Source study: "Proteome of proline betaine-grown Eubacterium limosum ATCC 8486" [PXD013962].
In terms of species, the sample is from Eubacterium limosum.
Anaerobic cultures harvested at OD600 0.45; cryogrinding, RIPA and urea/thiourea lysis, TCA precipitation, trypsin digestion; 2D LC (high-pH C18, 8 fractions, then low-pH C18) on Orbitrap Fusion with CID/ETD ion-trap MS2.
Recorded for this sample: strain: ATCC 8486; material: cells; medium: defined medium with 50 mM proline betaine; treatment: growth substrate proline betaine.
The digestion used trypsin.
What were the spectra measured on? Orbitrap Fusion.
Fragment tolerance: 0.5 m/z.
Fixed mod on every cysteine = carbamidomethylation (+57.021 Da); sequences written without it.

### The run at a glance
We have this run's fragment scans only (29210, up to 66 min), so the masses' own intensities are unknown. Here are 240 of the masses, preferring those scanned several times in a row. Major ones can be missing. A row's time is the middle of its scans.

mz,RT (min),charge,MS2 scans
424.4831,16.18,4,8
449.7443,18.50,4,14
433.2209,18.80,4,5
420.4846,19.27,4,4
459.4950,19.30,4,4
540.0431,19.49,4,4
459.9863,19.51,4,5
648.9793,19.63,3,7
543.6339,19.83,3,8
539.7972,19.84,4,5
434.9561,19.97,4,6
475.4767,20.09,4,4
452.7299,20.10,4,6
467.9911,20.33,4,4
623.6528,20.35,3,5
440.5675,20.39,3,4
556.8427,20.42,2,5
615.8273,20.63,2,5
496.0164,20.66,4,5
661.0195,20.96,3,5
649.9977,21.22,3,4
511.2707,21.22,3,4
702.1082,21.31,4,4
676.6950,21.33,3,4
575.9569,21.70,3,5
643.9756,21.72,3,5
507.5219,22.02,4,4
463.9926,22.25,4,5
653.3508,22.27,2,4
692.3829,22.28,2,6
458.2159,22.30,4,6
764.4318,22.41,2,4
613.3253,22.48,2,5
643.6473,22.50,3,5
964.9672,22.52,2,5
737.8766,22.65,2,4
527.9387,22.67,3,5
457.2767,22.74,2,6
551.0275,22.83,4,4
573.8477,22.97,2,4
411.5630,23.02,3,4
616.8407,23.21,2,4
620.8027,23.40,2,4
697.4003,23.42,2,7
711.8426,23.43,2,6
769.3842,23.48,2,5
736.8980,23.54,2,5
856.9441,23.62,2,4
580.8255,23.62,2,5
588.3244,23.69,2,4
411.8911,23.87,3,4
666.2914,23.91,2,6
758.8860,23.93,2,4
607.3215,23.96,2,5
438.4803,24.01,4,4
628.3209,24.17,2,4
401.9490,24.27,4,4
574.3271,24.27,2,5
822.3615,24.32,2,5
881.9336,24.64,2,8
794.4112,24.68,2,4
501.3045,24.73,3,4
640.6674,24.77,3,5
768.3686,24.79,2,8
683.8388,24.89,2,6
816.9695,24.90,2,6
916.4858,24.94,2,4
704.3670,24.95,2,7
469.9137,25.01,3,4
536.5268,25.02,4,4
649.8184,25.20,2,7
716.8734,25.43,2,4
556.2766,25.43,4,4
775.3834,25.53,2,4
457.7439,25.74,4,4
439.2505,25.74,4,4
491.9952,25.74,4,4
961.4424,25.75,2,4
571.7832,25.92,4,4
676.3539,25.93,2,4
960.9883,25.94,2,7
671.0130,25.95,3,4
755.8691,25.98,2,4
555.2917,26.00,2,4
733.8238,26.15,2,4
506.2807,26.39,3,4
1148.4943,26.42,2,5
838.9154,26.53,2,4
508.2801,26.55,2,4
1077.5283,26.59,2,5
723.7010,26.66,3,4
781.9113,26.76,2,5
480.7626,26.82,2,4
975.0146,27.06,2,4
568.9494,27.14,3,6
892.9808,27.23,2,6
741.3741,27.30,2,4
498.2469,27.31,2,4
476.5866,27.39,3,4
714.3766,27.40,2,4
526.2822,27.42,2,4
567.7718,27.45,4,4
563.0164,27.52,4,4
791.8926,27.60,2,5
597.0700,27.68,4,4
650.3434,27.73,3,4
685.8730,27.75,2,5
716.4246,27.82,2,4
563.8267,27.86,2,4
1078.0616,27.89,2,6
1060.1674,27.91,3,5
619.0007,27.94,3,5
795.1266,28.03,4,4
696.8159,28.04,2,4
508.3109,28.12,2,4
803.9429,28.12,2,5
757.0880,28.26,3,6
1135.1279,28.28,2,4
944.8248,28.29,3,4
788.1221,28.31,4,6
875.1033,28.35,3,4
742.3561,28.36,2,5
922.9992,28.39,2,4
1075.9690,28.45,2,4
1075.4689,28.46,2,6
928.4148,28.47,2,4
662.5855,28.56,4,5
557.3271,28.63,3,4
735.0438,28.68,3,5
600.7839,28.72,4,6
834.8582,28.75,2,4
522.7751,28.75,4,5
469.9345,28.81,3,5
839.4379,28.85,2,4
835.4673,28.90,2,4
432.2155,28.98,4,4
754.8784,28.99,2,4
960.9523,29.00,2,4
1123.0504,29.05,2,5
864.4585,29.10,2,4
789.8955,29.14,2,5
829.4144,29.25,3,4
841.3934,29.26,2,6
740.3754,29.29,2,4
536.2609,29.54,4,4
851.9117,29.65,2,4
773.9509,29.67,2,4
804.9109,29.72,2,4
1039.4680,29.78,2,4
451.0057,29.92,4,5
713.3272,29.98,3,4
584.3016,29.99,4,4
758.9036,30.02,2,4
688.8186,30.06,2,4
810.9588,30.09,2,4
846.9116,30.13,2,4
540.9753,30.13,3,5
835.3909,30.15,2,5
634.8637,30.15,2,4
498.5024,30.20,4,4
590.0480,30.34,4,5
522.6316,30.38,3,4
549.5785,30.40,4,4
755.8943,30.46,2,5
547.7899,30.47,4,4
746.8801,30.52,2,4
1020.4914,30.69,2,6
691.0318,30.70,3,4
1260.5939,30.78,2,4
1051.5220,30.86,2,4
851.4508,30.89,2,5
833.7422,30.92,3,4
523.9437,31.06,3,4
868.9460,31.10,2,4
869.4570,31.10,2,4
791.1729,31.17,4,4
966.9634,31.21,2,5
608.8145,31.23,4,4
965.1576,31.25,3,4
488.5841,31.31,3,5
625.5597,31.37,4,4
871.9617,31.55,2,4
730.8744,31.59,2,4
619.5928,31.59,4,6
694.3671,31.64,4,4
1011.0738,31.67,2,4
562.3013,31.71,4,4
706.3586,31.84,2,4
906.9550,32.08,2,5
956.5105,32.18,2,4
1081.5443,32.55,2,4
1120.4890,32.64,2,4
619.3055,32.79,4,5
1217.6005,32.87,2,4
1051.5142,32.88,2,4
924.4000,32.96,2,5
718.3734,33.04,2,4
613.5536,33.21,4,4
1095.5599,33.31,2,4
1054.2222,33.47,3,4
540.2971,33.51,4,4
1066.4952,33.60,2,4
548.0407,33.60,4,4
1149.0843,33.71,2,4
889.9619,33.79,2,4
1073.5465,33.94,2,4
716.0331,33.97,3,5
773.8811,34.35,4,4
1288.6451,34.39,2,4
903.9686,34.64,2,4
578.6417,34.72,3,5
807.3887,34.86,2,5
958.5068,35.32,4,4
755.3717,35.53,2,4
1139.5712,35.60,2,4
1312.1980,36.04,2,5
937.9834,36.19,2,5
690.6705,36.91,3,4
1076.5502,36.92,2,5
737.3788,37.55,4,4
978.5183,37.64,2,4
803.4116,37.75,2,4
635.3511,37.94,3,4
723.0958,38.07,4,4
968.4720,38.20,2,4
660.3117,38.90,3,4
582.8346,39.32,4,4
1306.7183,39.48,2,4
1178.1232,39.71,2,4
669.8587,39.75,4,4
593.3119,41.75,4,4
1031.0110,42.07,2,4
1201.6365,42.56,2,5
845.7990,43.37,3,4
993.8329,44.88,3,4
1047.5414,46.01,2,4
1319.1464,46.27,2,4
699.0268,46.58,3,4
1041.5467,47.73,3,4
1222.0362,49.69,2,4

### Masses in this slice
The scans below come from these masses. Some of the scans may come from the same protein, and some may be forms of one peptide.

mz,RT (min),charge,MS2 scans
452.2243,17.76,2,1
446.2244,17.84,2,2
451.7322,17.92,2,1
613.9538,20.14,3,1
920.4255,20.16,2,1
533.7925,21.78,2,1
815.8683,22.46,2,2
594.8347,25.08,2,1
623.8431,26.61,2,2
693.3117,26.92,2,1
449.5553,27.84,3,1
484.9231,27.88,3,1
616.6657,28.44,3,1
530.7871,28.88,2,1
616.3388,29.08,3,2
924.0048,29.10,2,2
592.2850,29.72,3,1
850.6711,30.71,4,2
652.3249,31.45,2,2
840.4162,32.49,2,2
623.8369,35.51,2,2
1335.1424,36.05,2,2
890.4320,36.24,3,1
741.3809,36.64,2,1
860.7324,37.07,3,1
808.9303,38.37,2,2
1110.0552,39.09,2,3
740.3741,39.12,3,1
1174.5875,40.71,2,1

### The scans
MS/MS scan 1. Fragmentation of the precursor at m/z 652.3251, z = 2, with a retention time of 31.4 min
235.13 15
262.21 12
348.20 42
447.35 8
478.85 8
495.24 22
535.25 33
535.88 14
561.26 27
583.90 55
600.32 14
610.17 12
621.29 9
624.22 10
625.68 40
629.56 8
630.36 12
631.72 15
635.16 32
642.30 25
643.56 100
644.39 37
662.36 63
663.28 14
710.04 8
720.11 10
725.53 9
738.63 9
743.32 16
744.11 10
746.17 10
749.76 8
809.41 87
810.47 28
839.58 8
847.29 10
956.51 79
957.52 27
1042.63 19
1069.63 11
Peak assignments:
- y(2), 262.21
- y(4), 447.35
- y(5), 561.26
- y(6), 662.36
- y(7), 809.41
- y(8), 956.51
- y(8)^2+, 478.85
- y(9), 1069.63
- y(9)^2+, 535.25
- b(2), 235.13
- b(3), 348.20
- b(4), 495.24
- b(5), 642.30
- b(6), 743.32
- b(9), 1042.63
- prec-H2O^2+, 643.56
- y(6) 13C, 663.28
- y(7) 13C, 810.47
- y(8) 13C, 957.52
Call: SFIFFTNNASR
Probability: 99%
Source protein: HAD family hydrolase (B2M23_04040, A0AAC9QSC1)

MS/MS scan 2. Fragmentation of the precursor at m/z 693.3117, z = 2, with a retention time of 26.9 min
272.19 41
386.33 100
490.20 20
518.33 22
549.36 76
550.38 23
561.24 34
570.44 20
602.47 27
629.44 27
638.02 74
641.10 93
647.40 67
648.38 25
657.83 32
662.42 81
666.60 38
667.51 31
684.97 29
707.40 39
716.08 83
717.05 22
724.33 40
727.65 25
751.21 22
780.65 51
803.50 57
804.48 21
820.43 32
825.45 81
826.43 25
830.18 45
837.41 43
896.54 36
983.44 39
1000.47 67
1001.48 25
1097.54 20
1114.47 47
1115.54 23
Peak assignments:
- y(2), 272.19
- y(3), 386.33
- y(4), 549.36
- y(5), 662.42
- y(6), 825.45
- y(7), 896.54
- y(9)^2+, 570.44
- b(4), 490.20
- b(5), 561.24
- b(6), 724.33
- b(7), 837.41
- b(8), 1000.47
- b(9), 1114.47
- b(8)-NH3, 983.44
- b(9)-NH3, 1097.54
- y(4) 13C, 550.38
- y(6) 13C, 826.43
- b(8) 13C, 1001.48
- b(9) 13C, 1115.54
Call: DMNEAYLYNPR
Probability: 99%
Source protein: Homocysteine biosynthesis enzyme sulfur-incorporation domain-containing protein (B2M23_08225, A0AAC9QTR8)

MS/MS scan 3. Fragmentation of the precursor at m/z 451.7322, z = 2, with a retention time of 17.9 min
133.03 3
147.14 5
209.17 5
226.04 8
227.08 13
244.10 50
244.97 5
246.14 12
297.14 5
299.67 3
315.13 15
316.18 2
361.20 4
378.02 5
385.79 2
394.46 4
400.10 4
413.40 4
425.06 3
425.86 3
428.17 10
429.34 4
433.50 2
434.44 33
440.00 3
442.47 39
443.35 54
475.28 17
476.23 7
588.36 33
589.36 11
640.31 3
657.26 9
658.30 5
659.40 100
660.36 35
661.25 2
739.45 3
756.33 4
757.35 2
Peak assignments:
- y(1), 147.14
- y(2), 246.14
- y(3), 361.20
- y(4), 475.28
- y(5), 588.36
- y(6), 659.40
- b(2), 244.10
- b(3), 315.13
- b(4), 428.17
- b(6), 657.26
- b(7), 756.33
- b(2)-H2O, 226.04
- b(2)-NH3, 227.08
- b(3)-H2O, 297.14
- b(6)-NH3, 640.31
- b(7)-NH3, 739.45
- prec-H2O^2+, 442.47
- y(4) 13C, 476.23
- y(5) 13C, 589.36
- b(6) 13C, 658.30
- y(6) 13C, 660.36
- b(7) 13C, 757.35
Call: DQALNDVK
Probability: 99%
Source protein: HAD family hydrolase (B2M23_04040, A0AAC9QSC1)

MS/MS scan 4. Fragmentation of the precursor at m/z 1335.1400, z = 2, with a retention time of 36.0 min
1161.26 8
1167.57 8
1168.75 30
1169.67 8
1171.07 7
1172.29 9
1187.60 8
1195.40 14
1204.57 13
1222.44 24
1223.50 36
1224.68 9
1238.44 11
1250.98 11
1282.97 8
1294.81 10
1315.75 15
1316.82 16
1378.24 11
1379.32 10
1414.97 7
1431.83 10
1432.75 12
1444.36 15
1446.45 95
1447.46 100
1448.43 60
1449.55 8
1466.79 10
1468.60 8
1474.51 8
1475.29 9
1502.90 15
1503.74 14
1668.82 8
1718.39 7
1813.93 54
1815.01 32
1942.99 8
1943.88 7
Peak assignments:
- y(10), 1204.57
- y(12), 1431.83
- y(13), 1502.90
- y(16), 1813.93
- y(17), 1942.99
- b(11), 1167.57
- b(12), 1238.44
- y(10)-NH3, 1187.60
- y(11)-NH3, 1315.75
- y(13) 13C, 1503.74
- y(17) 13C, 1943.88
Call: GINLVDDEPDVAVQSFDTTLTYEK
Probability: 90%
Source protein: HAD family hydrolase (B2M23_04040, A0AAC9QSC1)

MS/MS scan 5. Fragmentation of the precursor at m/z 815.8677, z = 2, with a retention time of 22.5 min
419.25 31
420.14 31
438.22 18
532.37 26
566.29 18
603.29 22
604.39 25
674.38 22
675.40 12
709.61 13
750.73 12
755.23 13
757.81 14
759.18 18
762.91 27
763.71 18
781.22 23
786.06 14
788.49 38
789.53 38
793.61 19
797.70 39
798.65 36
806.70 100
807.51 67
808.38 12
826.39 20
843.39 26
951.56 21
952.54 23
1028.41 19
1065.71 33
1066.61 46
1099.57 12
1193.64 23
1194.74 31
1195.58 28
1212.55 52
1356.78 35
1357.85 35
Peak assignments:
- y(4), 419.25
- y(5), 532.37
- y(6), 603.29
- y(7), 674.38
- y(8), 788.49
- y(9), 951.56
- y(10), 1065.71
- y(11), 1193.64
- y(12), 1356.78
- y(13)^2+, 759.18
- b(3), 438.22
- b(4), 566.29
- b(6), 843.39
- b(8), 1028.41
- b(9), 1099.57
- b(10), 1212.55
- b(6)-NH3, 826.39
- prec-H2O^2+, 806.70
- y(7) 13C, 675.40
- y(12) 13C, 1357.85
Call: NCYQNYNAAINASK
Probability: 99%
Source protein: Homocysteine biosynthesis enzyme sulfur-incorporation domain-containing protein (B2M23_08225, A0AAC9QTR8)

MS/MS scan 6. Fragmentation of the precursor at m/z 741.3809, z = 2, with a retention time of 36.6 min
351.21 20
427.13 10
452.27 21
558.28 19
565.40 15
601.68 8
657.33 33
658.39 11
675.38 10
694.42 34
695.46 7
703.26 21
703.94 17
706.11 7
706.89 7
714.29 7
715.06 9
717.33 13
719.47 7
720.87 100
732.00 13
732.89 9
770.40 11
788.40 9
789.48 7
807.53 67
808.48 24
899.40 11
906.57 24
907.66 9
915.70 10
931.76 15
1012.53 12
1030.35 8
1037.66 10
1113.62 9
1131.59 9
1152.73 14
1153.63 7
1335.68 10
Peak assignments:
- y(3), 351.21
- y(4), 452.27
- y(5), 565.40
- y(6), 694.42
- y(7), 807.53
- y(8), 906.57
- y(9), 1037.66
- y(10), 1152.73
- b(6), 675.38
- b(7), 788.40
- b(10), 1131.59
- b(12), 1335.68
- b(4)-H2O, 427.13
- b(5)-H2O, 558.28
- b(6)-H2O, 657.33
- b(7)-H2O, 770.40
- b(8)-H2O, 899.40
- b(9)-H2O, 1012.53
- b(10)-H2O, 1113.62
- b(6)-H2O 13C, 658.39
- y(6) 13C, 695.46
- y(7) 13C, 808.48
- y(8) 13C, 907.66
- y(10) 13C, 1153.63
Call: ETVDMVLEITGFK
Probability: 99%
Source protein: HAD family hydrolase (B2M23_04040, A0AAC9QSC1)

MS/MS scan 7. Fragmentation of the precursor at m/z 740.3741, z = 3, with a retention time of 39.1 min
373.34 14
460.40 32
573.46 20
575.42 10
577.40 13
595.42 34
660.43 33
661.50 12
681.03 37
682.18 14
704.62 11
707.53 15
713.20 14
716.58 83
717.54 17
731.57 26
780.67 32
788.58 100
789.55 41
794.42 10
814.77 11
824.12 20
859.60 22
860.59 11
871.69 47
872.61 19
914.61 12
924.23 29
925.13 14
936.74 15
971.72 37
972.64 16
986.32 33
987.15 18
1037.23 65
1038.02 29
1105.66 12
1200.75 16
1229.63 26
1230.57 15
Peak assignments:
- y(3), 373.34
- y(4), 460.40
- y(5), 573.46
- y(6), 660.43
- y(7), 731.57
- y(8), 788.58
- y(9), 859.60
- y(11), 1105.66
- y(18)^2+, 936.74
- y(19)^2+, 986.32
- b(8), 914.61
- b(11), 1229.63
- b(12)^2+, 681.03
- b(13)^2+, 716.58
- b(15)^2+, 780.67
- b(16)^2+, 824.12
- b(18)^2+, 924.23
- b(20)^2+, 1037.23
- y(12)-H2O, 1200.75
- b(13)-H2O^2+, 707.53
- b(17)-H2O^2+, 871.69
- b(19)-H2O^2+, 971.72
- y(6) 13C, 661.50
- y(8) 13C, 789.55
- y(9) 13C, 860.59
- b(11) 13C, 1230.57
Call: TFVGNYMTSIDMAGASISLLK
Probability: 99%
Source protein: phosphoenolpyruvate--glycerone phosphotransferase (dhaK, A0AAC9W3S7)

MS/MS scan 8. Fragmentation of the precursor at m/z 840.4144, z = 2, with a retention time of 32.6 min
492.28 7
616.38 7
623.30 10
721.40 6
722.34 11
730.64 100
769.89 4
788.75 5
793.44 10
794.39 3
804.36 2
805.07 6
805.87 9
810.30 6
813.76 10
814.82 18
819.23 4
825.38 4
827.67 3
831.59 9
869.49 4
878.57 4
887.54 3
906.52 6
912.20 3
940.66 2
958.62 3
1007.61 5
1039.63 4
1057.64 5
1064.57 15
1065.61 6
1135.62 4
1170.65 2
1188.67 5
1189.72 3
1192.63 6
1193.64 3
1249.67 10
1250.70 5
Peak assignments:
- y(4), 492.28
- y(5), 623.30
- y(6), 722.34
- y(7), 793.44
- y(8), 906.52
- y(9), 1007.61
- y(10), 1064.57
- y(11), 1135.62
- y(12), 1192.63
- y(13), 1249.67
- y(15)^2+, 730.64
- b(7), 616.38
- b(10), 887.54
- b(11), 958.62
- b(12), 1057.64
- b(13), 1188.67
- b(10)-H2O, 869.49
- b(11)-H2O, 940.66
- b(12)-H2O, 1039.63
- b(13)-H2O, 1170.65
- prec-H2O^2+, 831.59
- y(7) 13C, 794.39
- y(10) 13C, 1065.61
- b(13) 13C, 1189.72
- y(12) 13C, 1193.64
- y(13) 13C, 1250.70
Call: GYPLGGAGTLAVMGEMR
Probability: 99%
Source protein: Homocysteine biosynthesis enzyme sulfur-incorporation domain-containing protein (B2M23_08225, A0AAC9QTR8)

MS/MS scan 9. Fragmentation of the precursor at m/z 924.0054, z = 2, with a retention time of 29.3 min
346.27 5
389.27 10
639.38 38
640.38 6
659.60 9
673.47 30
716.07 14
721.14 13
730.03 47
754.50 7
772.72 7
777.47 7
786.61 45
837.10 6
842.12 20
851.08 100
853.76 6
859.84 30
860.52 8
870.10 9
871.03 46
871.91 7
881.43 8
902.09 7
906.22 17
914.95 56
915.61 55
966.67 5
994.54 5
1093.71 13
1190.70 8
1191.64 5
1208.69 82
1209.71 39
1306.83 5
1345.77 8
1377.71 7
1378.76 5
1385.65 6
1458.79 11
Peak assignments:
- y(3), 389.27
- y(5), 639.38
- y(6), 754.50
- y(10), 1209.71
- y(12), 1377.71
- y(15)^2+, 859.84
- b(8), 881.43
- b(9), 994.54
- b(10), 1093.71
- b(11), 1208.69
- b(12), 1345.77
- b(12)^2+, 673.47
- b(13), 1458.79
- b(13)^2+, 730.03
- b(14)^2+, 786.61
- b(15)^2+, 851.08
- b(11)-H2O, 1190.70
- b(13)-H2O^2+, 721.14
- b(15)-H2O^2+, 842.12
- prec-H2O^2+, 914.95
- y(5) 13C, 640.38
- y(12) 13C, 1378.76
Call: EALRPANEIVDHLLEK
Probability: 99%
Source protein: phosphoenolpyruvate--glycerone phosphotransferase (dhaK, A0AAC9W3S7)

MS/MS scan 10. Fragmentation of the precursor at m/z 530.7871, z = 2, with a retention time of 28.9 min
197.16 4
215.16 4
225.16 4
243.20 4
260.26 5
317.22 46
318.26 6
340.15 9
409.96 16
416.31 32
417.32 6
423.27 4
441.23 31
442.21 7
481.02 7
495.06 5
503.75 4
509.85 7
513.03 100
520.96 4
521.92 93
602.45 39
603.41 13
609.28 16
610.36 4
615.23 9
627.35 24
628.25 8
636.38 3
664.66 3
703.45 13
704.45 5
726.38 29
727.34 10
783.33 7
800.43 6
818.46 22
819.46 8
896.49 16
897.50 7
Peak assignments:
- y(2), 260.26
- y(3), 317.22
- y(4), 416.31
- y(5), 602.45
- y(6), 703.45
- y(7), 818.46
- y(7)^2+, 409.96
- y(7)-H2O, 800.43
- b(2)-H2O, 225.16
- b(3)-H2O, 340.15
- b(4)-H2O, 441.23
- b(5)-H2O, 627.35
- b(6)-H2O, 726.38
- b(7)-H2O, 783.33
- b(8)-H2O, 896.49
- a(2), 215.16
- prec-H2O^2+, 521.92
- y(4) 13C, 417.32
- y(5) 13C, 603.41
- b(5)-H2O 13C, 628.25
- y(6) 13C, 704.45
- b(6)-H2O 13C, 727.34
- y(7) 13C, 819.46
- b(8)-H2O 13C, 897.50
Call: EIDTWVGLK
Probability: 99%
Source protein: Homocysteine biosynthesis enzyme sulfur-incorporation domain-containing protein (B2M23_08225, A0AAC9QTR8)

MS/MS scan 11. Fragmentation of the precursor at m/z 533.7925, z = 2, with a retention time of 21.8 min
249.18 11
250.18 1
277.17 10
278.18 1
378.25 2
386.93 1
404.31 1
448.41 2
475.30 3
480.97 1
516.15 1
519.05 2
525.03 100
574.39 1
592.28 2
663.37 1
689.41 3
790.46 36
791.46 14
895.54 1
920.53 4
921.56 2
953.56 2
Peak assignments:
- y(4), 404.31
- y(7), 689.41
- y(8), 790.46
- b(2), 277.17
- b(3), 378.25
- b(5), 592.28
- b(6), 663.37
- b(9), 920.53
- a(2), 249.18
- prec-H2O^2+, 525.03
- y(8) 13C, 791.46
- b(9) 13C, 921.56
Call: IYTDVATGVK
Probability: 99%
Source protein: HAD family hydrolase (B2M23_04040, A0AAC9QSC1)

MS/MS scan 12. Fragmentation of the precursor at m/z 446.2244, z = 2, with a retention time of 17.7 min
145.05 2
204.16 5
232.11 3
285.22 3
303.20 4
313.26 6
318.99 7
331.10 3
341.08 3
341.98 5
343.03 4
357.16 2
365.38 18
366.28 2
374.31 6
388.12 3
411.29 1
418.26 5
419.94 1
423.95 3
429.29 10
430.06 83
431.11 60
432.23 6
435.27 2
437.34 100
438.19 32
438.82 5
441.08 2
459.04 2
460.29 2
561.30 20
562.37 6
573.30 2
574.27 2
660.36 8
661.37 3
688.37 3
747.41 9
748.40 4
Peak assignments:
- y(5), 561.30
- y(7), 747.41
- y(7)^2+, 374.31
- b(2), 145.05
- b(3), 232.11
- b(4), 331.10
- b(5), 460.29
- b(6), 573.30
- b(7), 688.37
- y(7)-H2O^2+, 365.38
- b(4)-H2O, 313.26
- a(4), 303.20
- prec-H2O^2+, 437.34
- y(5) 13C, 562.37
- y(7) 13C, 748.40
Call: SGSVEIDGK
Probability: 99%
Source protein: Homocysteine biosynthesis enzyme sulfur-incorporation domain-containing protein (B2M23_08225, A0AAC9QTR8)

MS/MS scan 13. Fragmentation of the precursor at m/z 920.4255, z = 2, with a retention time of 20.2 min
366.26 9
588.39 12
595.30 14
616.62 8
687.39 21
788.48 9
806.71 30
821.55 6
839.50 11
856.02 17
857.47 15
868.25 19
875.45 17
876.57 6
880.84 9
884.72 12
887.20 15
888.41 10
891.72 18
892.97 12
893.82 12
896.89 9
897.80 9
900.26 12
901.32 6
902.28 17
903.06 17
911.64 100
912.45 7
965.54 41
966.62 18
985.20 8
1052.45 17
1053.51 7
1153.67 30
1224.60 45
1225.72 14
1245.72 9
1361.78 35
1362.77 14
Peak assignments:
- y(4), 595.30
- y(7), 868.25
- y(8), 965.54
- y(9), 1052.45
- y(10), 1153.67
- y(11), 1224.60
- y(12), 1361.78
- y(14)^2+, 806.71
- y(15)^2+, 856.02
- b(3), 366.26
- b(6), 687.39
- b(7), 788.48
- b(8), 875.45
- b(12), 1245.72
- b(8)-H2O, 857.47
- a(5), 588.39
- prec-H2O^2+, 911.64
- b(8) 13C, 876.57
- y(8) 13C, 966.62
- y(9) 13C, 1053.51
- y(11) 13C, 1225.72
- y(12) 13C, 1362.77
Call: EVHLHATSPGTDCYPR
Probability: 99%
Source protein: Homocysteine biosynthesis enzyme sulfur-incorporation domain-containing protein (B2M23_08225, A0AAC9QTR8)

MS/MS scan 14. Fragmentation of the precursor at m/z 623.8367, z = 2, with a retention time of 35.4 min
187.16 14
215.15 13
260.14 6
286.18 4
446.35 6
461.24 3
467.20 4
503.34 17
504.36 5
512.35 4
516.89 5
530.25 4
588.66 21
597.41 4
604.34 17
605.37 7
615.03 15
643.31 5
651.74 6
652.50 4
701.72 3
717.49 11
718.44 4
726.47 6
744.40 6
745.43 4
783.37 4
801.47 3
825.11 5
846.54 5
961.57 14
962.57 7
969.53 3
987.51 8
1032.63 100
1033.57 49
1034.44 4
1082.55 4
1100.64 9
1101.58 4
Peak assignments:
- y(2), 260.14
- y(3), 446.35
- y(4), 503.34
- y(5), 604.34
- y(6), 717.49
- y(7), 846.54
- y(8), 961.57
- y(9), 1032.63
- y(9)^2+, 516.89
- b(2), 215.15
- b(3), 286.18
- b(5), 530.25
- b(6), 643.31
- b(7), 744.40
- b(8), 801.47
- b(9), 987.51
- b(10), 1100.64
- b(5)-H2O, 512.35
- b(7)-H2O, 726.47
- b(8)-H2O, 783.37
- b(9)-H2O, 969.53
- b(10)-H2O, 1082.55
- a(2), 187.16
- prec-H2O^2+, 615.03
- y(4) 13C, 504.36
- y(5) 13C, 605.37
- y(6) 13C, 718.44
- b(7) 13C, 745.43
- y(8) 13C, 962.57
- y(9) 13C, 1033.57
- b(10) 13C, 1101.58
Call: TIADELTGWIK
Probability: 99%
Source protein: Homocysteine biosynthesis enzyme sulfur-incorporation domain-containing protein (B2M23_08225, A0AAC9QTR8)

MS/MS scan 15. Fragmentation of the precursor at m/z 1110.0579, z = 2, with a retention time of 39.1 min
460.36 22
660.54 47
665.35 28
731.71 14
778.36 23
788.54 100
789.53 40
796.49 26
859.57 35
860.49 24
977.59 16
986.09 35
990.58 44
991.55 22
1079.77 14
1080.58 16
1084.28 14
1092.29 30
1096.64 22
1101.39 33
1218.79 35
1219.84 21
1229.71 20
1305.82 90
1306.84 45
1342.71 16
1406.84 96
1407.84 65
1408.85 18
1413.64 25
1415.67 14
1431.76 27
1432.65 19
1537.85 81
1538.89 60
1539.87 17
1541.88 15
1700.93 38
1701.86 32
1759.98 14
Same neutral mass as scan 7, at another charge and at about the same time. Recurring here: that scan's b(11), y(4), y(6), y(7), y(8), y(9) and y(19)^2+.
Peak assignments:
- y(4), 460.36
- y(6), 660.54
- y(7), 731.71
- y(8), 788.54
- y(9), 859.57
- y(10), 990.58
- y(12), 1218.79
- y(13), 1305.82
- y(14), 1406.84
- y(15), 1537.85
- y(16), 1700.93
- y(19)^2+, 986.09
- b(11), 1229.71
- b(13), 1431.76
- b(17), 1759.98
- b(6)-NH3, 665.35
- b(7)-NH3, 796.49
- b(10)-H2O, 1096.64
- b(12)-H2O, 1342.71
- b(13)-H2O, 1413.64
- b(15)-H2O, 1541.88
- prec-H2O^2+, 1101.39
- y(8) 13C, 789.53
- y(9) 13C, 860.49
- y(10) 13C, 991.55
- y(12) 13C, 1219.84
- y(13) 13C, 1306.84
- y(14) 13C, 1407.84
- b(13) 13C, 1432.65
- y(15) 13C, 1538.89
- y(16) 13C, 1701.86
Call: TFVGNYMTSIDMAGASISLLK
Probability: 99%
Source protein: phosphoenolpyruvate--glycerone phosphotransferase (dhaK, A0AAC9W3S7)

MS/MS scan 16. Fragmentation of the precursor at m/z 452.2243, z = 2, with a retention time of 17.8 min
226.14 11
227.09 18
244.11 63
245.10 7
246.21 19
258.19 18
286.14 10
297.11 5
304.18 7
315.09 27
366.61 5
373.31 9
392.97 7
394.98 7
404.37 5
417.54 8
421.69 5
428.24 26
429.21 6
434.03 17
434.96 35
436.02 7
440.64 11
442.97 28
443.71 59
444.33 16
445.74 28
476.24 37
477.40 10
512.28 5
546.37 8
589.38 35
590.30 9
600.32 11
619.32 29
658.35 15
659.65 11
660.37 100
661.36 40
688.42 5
Compared with scan 3, this peptide measures about 0.98 Da heavier. Shared peaks include scan 3's b(2), b(3), b(4) and y(2).
Peak assignments:
- y(2), 246.21
- y(4), 476.24
- y(5), 589.38
- y(6), 660.37
- b(2), 244.11
- b(3), 315.09
- b(4), 428.24
- b(6), 658.35
- b(2)-H2O, 226.14
- b(2)-NH3, 227.09
- b(3)-H2O, 297.11
- prec-H2O^2+, 443.71
- b(4) 13C, 429.21
- y(4) 13C, 477.40
- y(5) 13C, 590.30
- y(6) 13C, 661.36
Call: DQALN[Deamidated]DVK
Probability: 95%
Source protein: HAD family hydrolase (B2M23_04040, A0AAC9QSC1)

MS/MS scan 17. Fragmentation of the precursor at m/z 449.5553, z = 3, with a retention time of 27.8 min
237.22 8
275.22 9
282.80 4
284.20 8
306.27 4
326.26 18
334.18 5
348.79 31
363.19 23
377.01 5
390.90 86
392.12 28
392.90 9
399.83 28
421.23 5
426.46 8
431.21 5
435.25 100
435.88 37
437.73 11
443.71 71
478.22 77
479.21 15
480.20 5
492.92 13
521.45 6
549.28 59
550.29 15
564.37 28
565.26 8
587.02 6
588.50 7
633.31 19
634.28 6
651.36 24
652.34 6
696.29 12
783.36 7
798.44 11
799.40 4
Peak assignments:
- y(2), 306.27
- y(3), 363.19
- y(4), 478.22
- y(5), 549.28
- y(5)^2+, 275.22
- y(6), 696.29
- y(6)^2+, 348.79
- y(7), 783.36
- b(5), 564.37
- b(5)^2+, 282.80
- b(6), 651.36
- b(6)^2+, 326.26
- b(7), 798.44
- b(7)^2+, 399.83
- b(8)^2+, 435.25
- b(9)^2+, 492.92
- b(10)^2+, 521.45
- b(11)^2+, 587.02
- b(3)-H2O, 334.18
- b(6)-H2O, 633.31
- b(7)-H2O^2+, 390.90
- prec-H2O^3+, 443.71
- y(4) 13C, 479.21
- y(5) 13C, 550.29
- b(5) 13C, 565.26
- b(6)-H2O 13C, 634.28
- b(6) 13C, 652.34
- b(7) 13C, 799.40
Call: HDVVLSFADGMR
Probability: 90%
Source protein: Phosphomethylpyrimidine synthase (B2M23_05590, A0AAC9QT29)

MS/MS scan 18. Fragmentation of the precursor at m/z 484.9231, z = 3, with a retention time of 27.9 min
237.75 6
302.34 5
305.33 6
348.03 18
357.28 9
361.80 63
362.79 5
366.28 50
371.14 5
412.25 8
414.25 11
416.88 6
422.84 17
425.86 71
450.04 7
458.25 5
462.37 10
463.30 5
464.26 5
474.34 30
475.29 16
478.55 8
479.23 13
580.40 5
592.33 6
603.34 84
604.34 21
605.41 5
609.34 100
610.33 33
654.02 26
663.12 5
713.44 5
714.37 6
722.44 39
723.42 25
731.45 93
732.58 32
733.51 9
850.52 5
Peak assignments:
- y(4), 474.34
- y(4)^2+, 237.75
- y(5), 603.34
- y(5)^2+, 302.34
- y(6), 731.45
- y(6)^2+, 366.28
- y(7)^2+, 422.84
- y(11)^2+, 663.12
- b(4), 462.37
- b(5), 609.34
- b(5)^2+, 305.33
- b(6), 722.44
- b(6)^2+, 361.80
- b(7), 850.52
- b(7)^2+, 425.86
- y(6)-H2O, 713.44
- y(6)-NH3, 714.37
- y(6)-H2O^2+, 357.28
- b(5)-NH3, 592.33
- b(7)-H2O^2+, 416.88
- b(11)^2+ or y(11)-H2O^2+, 654.02
- prec-H2O^3+, 479.23
- y(5) 13C, 604.34
- b(5) 13C, 610.33
- y(6) 13C, 732.58
Call: KGEFFLQEPVMK
Probability: 99%
Source protein: Homocysteine biosynthesis enzyme sulfur-incorporation domain-containing protein (B2M23_08225, A0AAC9QTR8)

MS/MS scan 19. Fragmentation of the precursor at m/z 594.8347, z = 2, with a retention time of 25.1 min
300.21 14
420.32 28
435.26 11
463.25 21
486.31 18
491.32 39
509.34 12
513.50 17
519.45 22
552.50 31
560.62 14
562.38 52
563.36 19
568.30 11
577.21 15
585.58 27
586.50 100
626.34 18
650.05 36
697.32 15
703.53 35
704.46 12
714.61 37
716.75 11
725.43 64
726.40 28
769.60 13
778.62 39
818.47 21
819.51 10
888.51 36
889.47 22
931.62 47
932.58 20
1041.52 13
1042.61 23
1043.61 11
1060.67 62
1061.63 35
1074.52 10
Peak assignments:
- y(6), 703.53
- y(7), 818.47
- y(8), 931.62
- y(9), 1060.67
- b(4), 486.31
- b(9), 1042.61
- y(3)-NH3, 300.21
- y(6) 13C, 704.46
- y(7) 13C, 819.51
- y(8) 13C, 932.58
- y(9) 13C, 1061.63
Call: KEIDTWVGLK
Probability: 99%
Source protein: Homocysteine biosynthesis enzyme sulfur-incorporation domain-containing protein (B2M23_08225, A0AAC9QTR8)

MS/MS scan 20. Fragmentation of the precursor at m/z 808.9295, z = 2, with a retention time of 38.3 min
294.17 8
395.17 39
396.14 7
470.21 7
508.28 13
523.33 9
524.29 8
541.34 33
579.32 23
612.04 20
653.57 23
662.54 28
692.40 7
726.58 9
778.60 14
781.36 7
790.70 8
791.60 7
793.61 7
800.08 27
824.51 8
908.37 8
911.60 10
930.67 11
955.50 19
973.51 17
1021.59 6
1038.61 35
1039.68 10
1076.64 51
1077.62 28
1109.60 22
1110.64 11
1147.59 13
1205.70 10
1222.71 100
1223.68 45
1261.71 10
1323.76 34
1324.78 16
Peak assignments:
- y(2), 294.17
- y(3), 395.17
- y(4), 508.28
- y(5), 579.32
- y(7), 793.61
- y(10), 1076.64
- y(11), 1147.59
- y(12), 1261.71
- b(4), 470.21
- b(5), 541.34
- b(8), 824.51
- b(10), 1038.61
- b(11), 1109.60
- b(12), 1222.71
- b(13), 1323.76
- b(5)-H2O, 523.33
- b(10)-NH3, 1021.59
- b(12)-NH3, 1205.70
- prec-H2O^2+, 800.08
- y(3) 13C, 396.14
- b(10) 13C, 1039.68
- y(10) 13C, 1077.62
- b(11) 13C, 1110.64
- b(12) 13C, 1223.68
- b(13) 13C, 1324.78
Call: ELLNAPADTIALTQF
Probability: 99%
Source protein: phosphoenolpyruvate--glycerone phosphotransferase (dhaK, A0AAC9W3S7)

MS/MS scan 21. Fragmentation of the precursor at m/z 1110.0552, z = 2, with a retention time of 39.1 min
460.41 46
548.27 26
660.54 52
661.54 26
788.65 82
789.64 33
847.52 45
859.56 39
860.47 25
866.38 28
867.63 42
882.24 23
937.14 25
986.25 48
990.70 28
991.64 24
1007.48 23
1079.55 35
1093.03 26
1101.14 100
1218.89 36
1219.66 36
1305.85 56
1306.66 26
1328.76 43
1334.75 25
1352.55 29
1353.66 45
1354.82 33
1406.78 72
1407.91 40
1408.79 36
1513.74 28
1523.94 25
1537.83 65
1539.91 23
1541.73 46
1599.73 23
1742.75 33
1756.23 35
Same neutral mass as scan 7, in a different charge state and at about the same time. Recurring here: that scan's y(4), y(6), y(8), y(9) and y(19)^2+.
Peak assignments:
- y(4), 460.41
- y(6), 660.54
- y(8), 788.65
- y(9), 859.56
- y(10), 990.70
- y(12), 1218.89
- y(13), 1305.85
- y(14), 1406.78
- y(15), 1537.83
- y(19)^2+, 986.25
- b(15)-H2O, 1541.73
- prec-H2O^2+, 1101.14
- y(6) 13C, 661.54
- y(8) 13C, 789.64
- y(9) 13C, 860.47
- y(13) 13C, 1306.66
- y(14) 13C, 1407.91
Call: TFVGNYMTSIDMAGASISLLK
Probability: 99%
Source protein: phosphoenolpyruvate--glycerone phosphotransferase (dhaK, A0AAC9W3S7)

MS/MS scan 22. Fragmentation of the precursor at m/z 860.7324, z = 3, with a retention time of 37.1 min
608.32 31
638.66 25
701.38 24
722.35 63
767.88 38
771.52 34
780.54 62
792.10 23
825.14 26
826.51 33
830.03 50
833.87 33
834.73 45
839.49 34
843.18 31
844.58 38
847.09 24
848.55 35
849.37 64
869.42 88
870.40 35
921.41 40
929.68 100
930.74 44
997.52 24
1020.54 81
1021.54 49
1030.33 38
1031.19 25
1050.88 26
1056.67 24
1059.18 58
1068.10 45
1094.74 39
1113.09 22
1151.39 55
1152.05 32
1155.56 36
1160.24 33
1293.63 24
Peak assignments:
- y(5), 608.32
- y(6), 722.35
- y(7), 869.42
- y(8), 997.52
- y(10), 1155.56
- y(13)^2+, 780.54
- y(14)^2+, 830.03
- y(19)^2+, 1068.10
- y(21)^2+, 1160.24
- b(7), 701.38
- b(10), 1020.54
- b(12), 1293.63
- b(15)^2+, 792.10
- b(17)^2+, 929.68
- b(19)^2+, 1030.33
- b(12)-H2O^2+, 638.66
- b(16)-H2O^2+, 847.09
- y(7) 13C, 870.40
- b(10) 13C, 1021.54
Call: IFLAGAQGYVSWMGTQFNSDCAR at M+1
Probability: 99%
Source protein: Homocysteine biosynthesis enzyme sulfur-incorporation domain-containing protein (B2M23_08225, A0AAC9QTR8)

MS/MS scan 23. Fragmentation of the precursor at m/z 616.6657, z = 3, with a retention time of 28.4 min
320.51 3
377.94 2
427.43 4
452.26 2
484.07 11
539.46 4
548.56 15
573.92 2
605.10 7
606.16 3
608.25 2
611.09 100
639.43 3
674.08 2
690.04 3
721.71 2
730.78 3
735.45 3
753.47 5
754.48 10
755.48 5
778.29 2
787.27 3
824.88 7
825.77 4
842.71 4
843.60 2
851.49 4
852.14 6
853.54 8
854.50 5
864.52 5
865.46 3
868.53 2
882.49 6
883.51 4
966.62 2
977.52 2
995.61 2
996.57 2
Peak assignments:
- y(5), 639.43
- y(6), 754.48
- y(7), 853.54
- y(7)^2+, 427.43
- y(8), 966.62
- y(8)^2+, 484.07
- y(9)^2+, 548.56
- y(12)^2+, 690.04
- b(7), 753.47
- b(8), 882.49
- b(9), 995.61
- b(12)^2+, 674.08
- b(4)-H2O, 452.26
- b(7)-H2O, 735.45
- prec-H2O^3+, 611.09
- y(6) 13C, 755.48
- y(7) 13C, 854.50
- b(8) 13C, 883.51
Call: EALRPAN[Deamidated]EIVDHLLEK
Probability: 98%
Source protein: phosphoenolpyruvate--glycerone phosphotransferase (dhaK, A0AAC9W3S7)

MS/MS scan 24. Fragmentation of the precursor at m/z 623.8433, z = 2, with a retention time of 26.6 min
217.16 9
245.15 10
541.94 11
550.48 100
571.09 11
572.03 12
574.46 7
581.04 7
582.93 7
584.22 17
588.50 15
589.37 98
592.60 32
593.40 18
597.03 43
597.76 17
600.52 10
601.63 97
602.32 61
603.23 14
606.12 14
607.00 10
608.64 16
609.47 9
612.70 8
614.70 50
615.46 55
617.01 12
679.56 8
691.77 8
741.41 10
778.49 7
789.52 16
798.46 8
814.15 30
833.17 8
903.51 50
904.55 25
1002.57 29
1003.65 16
Peak assignments:
- y(5), 574.46
- y(7), 789.52
- y(8), 903.51
- y(9), 1002.57
- y(10)^2+, 550.48
- b(2), 245.15
- a(2), 217.16
- prec-H2O^2+, 614.70
- y(8) 13C, 904.55
- y(9) 13C, 1003.65
Call: FPVNNTLNSLK
Probability: 99%
Source protein: Homocysteine biosynthesis enzyme sulfur-incorporation domain-containing protein (B2M23_08225, A0AAC9QTR8)

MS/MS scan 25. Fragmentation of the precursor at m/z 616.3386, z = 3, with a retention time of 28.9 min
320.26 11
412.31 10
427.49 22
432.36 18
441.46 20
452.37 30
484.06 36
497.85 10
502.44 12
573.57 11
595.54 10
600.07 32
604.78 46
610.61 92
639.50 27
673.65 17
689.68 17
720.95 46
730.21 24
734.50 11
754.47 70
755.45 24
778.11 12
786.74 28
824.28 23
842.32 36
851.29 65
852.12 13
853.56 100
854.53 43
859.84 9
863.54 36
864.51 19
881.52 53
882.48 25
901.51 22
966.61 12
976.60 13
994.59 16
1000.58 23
The same neutral mass as scan 9, in a different charge state and at about the same time. The peaks in common include that scan's b(9), b(12)^2+, b(13)^2+, b(14)^2+, b(15)^2+, y(5), y(6) and y(15)^2+.
Peak assignments:
- y(4), 502.44
- y(5), 639.50
- y(6), 754.47
- y(7), 853.56
- y(7)^2+, 427.49
- y(8), 966.61
- y(8)^2+, 484.06
- y(12)^2+, 689.68
- y(14)^2+, 824.28
- y(15)^2+, 859.84
- y(15)^3+, 573.57
- b(8), 881.52
- b(8)^2+, 441.46
- b(9), 994.59
- b(9)^2+, 497.85
- b(11)^2+, 604.78
- b(12)^2+, 673.65
- b(13)^2+, 730.21
- b(14)^2+, 786.74
- b(15)^2+, 851.29
- b(4)-H2O, 452.37
- b(7)-H2O, 734.50
- b(8)-H2O^2+, 432.36
- b(9)-H2O, 976.60
- b(13)-H2O^2+, 720.95
- prec-H2O^3+, 610.61
- y(6) 13C, 755.45
- y(7) 13C, 854.53
- b(8) 13C, 882.48
Call: EALRPANEIVDHLLEK
Probability: 99%
Source protein: phosphoenolpyruvate--glycerone phosphotransferase (dhaK, A0AAC9W3S7)

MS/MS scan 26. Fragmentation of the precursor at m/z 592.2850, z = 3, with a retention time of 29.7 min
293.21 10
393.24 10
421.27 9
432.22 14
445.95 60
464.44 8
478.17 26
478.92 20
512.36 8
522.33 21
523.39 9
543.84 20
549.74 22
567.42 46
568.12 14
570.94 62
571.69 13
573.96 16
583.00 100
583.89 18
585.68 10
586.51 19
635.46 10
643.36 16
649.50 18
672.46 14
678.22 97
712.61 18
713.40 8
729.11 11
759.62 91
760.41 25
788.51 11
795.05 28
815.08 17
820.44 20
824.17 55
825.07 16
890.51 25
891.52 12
Peak assignments:
- y(4), 432.22
- y(7), 820.44
- y(10)^2+, 585.68
- y(12)^2+, 649.50
- y(13)^2+, 678.22
- y(14)^2+, 759.62
- y(15)^2+, 824.17
- b(4), 421.27
- b(13)^2+, 672.46
- b(14)^2+, 729.11
- y(6)-NH3, 643.36
- b(5) or b(10)^2+, 478.17
- b(16)^2+ or y(15)-H2O^2+, 815.08
- prec-H2O^3+, 586.51
Call: GAEYGGAHVICDLIDGK
Probability: 99%
Source protein: Homocysteine biosynthesis enzyme sulfur-incorporation domain-containing protein (B2M23_08225, A0AAC9QTR8)

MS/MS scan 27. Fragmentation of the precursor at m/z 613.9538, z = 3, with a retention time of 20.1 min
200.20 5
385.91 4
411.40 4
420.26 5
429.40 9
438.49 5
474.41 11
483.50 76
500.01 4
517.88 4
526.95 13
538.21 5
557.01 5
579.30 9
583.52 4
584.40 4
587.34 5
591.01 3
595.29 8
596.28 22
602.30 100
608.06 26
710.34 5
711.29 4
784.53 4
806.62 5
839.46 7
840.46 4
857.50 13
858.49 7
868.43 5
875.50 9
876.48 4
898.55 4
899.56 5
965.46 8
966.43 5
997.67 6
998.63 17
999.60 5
Same neutral mass as scan 13, in a different charge state and at about the same time. The peaks in common include scan 13's b(8), y(4), y(7), y(8) and y(14)^2+.
Peak assignments:
- y(4), 595.29
- y(5), 710.34
- y(7), 868.43
- y(8), 965.46
- y(8)^2+, 483.50
- y(9)^2+, 526.95
- y(14)^2+, 806.62
- b(8), 875.50
- b(8)^2+, 438.49
- y(8)-H2O^2+, 474.41
- b(8)-H2O, 857.50
- b(8)-H2O^2+, 429.40
- prec-H2O^3+, 608.06
- b(8)-H2O 13C, 858.49
- b(8) 13C, 876.48
- y(8) 13C, 966.43
Call: EVHLHATSPGTDCYPR
Probability: 90%
Source protein: Homocysteine biosynthesis enzyme sulfur-incorporation domain-containing protein (B2M23_08225, A0AAC9QTR8)

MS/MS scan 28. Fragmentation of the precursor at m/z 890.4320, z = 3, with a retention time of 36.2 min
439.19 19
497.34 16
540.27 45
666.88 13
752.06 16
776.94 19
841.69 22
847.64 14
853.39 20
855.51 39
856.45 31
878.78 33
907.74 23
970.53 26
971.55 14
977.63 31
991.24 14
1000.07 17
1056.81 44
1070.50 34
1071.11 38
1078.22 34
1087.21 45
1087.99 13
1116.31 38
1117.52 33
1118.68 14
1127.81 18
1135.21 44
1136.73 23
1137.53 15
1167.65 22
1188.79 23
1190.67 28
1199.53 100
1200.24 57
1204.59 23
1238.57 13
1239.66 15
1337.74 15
The same neutral mass as scan 4, in a different charge state and at about the same time. Shared peaks include that scan's b(11), b(12) and y(10).
Peak assignments:
- y(3), 439.19
- y(4), 540.27
- y(7), 855.51
- y(8), 970.53
- y(10), 1204.59
- y(11)^2+, 666.88
- y(13)^2+, 752.06
- y(16)^2+, 907.74
- y(19)^2+, 1087.21
- y(20)^2+, 1136.73
- b(5), 497.34
- b(11), 1167.65
- b(12), 1238.57
- b(13), 1337.74
- b(15)^2+, 776.94
- b(21)^2+, 1116.31
- y(20)-H2O^2+, 1127.81
- b(16)-H2O^2+, 841.69
- b(19)-H2O^2+, 1000.07
- b(20)-H2O^2+, 1056.81
- b(22)-H2O^2+, 1188.79
- y(8) 13C, 971.55
Call: GINLVDDEPDVAVQSFDTTLTYEK
Probability: 99%
Source protein: HAD family hydrolase (B2M23_04040, A0AAC9QSC1)

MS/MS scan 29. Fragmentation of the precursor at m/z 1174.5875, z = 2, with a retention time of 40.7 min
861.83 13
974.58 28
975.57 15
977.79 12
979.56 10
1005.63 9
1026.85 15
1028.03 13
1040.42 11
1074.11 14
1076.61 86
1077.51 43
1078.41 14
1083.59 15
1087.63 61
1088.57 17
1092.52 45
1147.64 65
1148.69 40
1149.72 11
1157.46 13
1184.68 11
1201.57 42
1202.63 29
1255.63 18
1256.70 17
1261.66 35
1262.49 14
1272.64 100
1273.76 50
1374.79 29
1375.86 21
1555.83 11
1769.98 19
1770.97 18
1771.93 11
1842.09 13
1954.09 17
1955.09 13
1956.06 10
Relative to scan 20, the neutral mass is about 731.32 Da heavier. The peaks in common include scan 20's y(10), y(11) and y(12). Moved by the same mass: scan 20's b(4) to 1201.57 (b(10) here), b(5) to 1272.64 (b(11) here), b(8) to 1555.83 (b(14) here), b(10) to 1769.98 (b(16) here), b(12) to 1954.09 (b(18) here).
Peak assignments:
- y(9), 979.56
- y(10), 1076.61
- y(11), 1147.64
- y(12), 1261.66
- y(13), 1374.79
- b(8), 974.58
- b(9), 1087.63
- b(10), 1201.57
- b(11), 1272.64
- b(14), 1555.83
- b(16), 1769.98
- b(18), 1954.09
- b(18)^2+, 977.79
- b(10)-NH3, 1184.68
- b(11)-NH3, 1255.63
- b(8) 13C, 975.57
- y(10) 13C, 1077.51
- b(9) 13C, 1088.57
- y(11) 13C, 1148.69
- b(10) 13C, 1202.63
- b(11)-NH3 13C, 1256.70
- y(12) 13C, 1262.49
- b(11) 13C, 1273.76
- y(13) 13C, 1375.86
- b(16) 13C, 1770.97
- b(18) 13C, 1955.09
Call: LDDEMKELLNAPADTIALTQF
Probability: 99%
Source protein: phosphoenolpyruvate--glycerone phosphotransferase (dhaK, A0AAC9W3S7)

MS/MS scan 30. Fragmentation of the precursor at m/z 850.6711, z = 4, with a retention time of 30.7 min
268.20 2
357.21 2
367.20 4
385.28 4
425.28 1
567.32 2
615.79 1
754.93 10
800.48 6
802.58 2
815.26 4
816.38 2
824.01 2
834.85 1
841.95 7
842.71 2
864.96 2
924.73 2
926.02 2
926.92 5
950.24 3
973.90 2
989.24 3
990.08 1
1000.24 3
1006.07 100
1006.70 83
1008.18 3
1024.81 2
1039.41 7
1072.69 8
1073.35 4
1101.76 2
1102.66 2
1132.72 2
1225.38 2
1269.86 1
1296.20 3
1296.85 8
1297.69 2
Peak assignments:
- y(5), 567.32
- y(15)^2+, 802.58
- y(17)^2+, 924.73
- y(18)^2+, 989.24
- y(24)^2+, 1296.20
- y(29)^3+, 1006.07
- y(32)^3+, 1101.76
- b(4), 385.28
- b(3)-H2O, 268.20
- b(4)-H2O, 367.20
- a(4), 357.21
Call: PSTVPAAGKPGFELAEDEMEIGIGIHGEPGTHR
Probability: 90%
Source protein: phosphoenolpyruvate--glycerone phosphotransferase (dhaK, A0AAC9W3S7)

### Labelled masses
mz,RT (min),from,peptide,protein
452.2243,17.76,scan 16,DQALN[Deamidated]DVK,HAD family hydrolase (A0AAC9QSC1)
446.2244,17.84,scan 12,SGSVEIDGK,Homocysteine biosynthesis enzyme sulfur-incorporation domain-containing protein (A0AAC9QTR8)
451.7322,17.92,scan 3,DQALNDVK,HAD family hydrolase (A0AAC9QSC1)
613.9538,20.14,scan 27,EVHLHATSPGTDCYPR,Homocysteine biosynthesis enzyme sulfur-incorporation domain-containing protein (A0AAC9QTR8)
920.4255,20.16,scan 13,EVHLHATSPGTDCYPR,Homocysteine biosynthesis enzyme sulfur-incorporation domain-containing protein (A0AAC9QTR8)
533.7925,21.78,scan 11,IYTDVATGVK,HAD family hydrolase (A0AAC9QSC1)
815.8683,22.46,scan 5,NCYQNYNAAINASK,Homocysteine biosynthesis enzyme sulfur-incorporation domain-containing protein (A0AAC9QTR8)
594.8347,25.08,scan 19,KEIDTWVGLK,Homocysteine biosynthesis enzyme sulfur-incorporation domain-containing protein (A0AAC9QTR8)
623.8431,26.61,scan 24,FPVNNTLNSLK,Homocysteine biosynthesis enzyme sulfur-incorporation domain-containing protein (A0AAC9QTR8)
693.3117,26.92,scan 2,DMNEAYLYNPR,Homocysteine biosynthesis enzyme sulfur-incorporation domain-containing protein (A0AAC9QTR8)
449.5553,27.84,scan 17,HDVVLSFADGMR,Phosphomethylpyrimidine synthase (A0AAC9QT29)
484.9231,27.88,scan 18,KGEFFLQEPVMK,Homocysteine biosynthesis enzyme sulfur-incorporation domain-containing protein (A0AAC9QTR8)
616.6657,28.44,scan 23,EALRPAN[Deamidated]EIVDHLLEK,dhaK
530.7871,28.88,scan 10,EIDTWVGLK,Homocysteine biosynthesis enzyme sulfur-incorporation domain-containing protein (A0AAC9QTR8)
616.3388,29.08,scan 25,EALRPANEIVDHLLEK,dhaK
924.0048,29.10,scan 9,EALRPANEIVDHLLEK,dhaK
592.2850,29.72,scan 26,GAEYGGAHVICDLIDGK,Homocysteine biosynthesis enzyme sulfur-incorporation domain-containing protein (A0AAC9QTR8)
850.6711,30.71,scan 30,PSTVPAAGKPGFELAEDEMEIGIGIHGEPGTHR,dhaK
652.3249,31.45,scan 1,SFIFFTNNASR,HAD family hydrolase (A0AAC9QSC1)
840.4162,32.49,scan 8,GYPLGGAGTLAVMGEMR,Homocysteine biosynthesis enzyme sulfur-incorporation domain-containing protein (A0AAC9QTR8)
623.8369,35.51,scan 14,TIADELTGWIK,Homocysteine biosynthesis enzyme sulfur-incorporation domain-containing protein (A0AAC9QTR8)
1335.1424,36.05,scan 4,GINLVDDEPDVAVQSFDTTLTYEK,HAD family hydrolase (A0AAC9QSC1)
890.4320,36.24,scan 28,GINLVDDEPDVAVQSFDTTLTYEK,HAD family hydrolase (A0AAC9QSC1)
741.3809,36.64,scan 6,ETVDMVLEITGFK,HAD family hydrolase (A0AAC9QSC1)
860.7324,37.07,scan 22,IFLAGAQGYVSWMGTQFNSDCAR at M+1,Homocysteine biosynthesis enzyme sulfur-incorporation domain-containing protein (A0AAC9QTR8)
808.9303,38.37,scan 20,ELLNAPADTIALTQF,dhaK
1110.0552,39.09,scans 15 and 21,TFVGNYMTSIDMAGASISLLK,dhaK
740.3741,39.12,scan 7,TFVGNYMTSIDMAGASISLLK,dhaK
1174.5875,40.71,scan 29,LDDEMKELLNAPADTIALTQF,dhaK

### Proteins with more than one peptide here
- Scans 1, 3, 4, 6, 11, 16 and 28: 5 peptides of HAD family hydrolase (B2M23_04040, A0AAC9QSC1). These scans cover residues 6-13, 46-56, 113-136, 193-205 and 216-225 of its 264 residues.
- Scans 2, 5, 8, 10, 12, 13, 14, 18, 19, 22, 24, 26 and 27: 12 peptides of Homocysteine biosynthesis enzyme sulfur-incorporation domain-containing protein (B2M23_08225, A0AAC9QTR8). These scans cover residues 101-168, 211-233, 237-253, 323-331 and 346-379 of its 386 residues.
- Scans 7, 9, 15, 20, 21, 23, 25, 29 and 30: 5 peptides of phosphoenolpyruvate--glycerone phosphotransferase (dhaK, A0AAC9W3S7). These scans cover residues 193-241 and 289-330 of its 330 residues.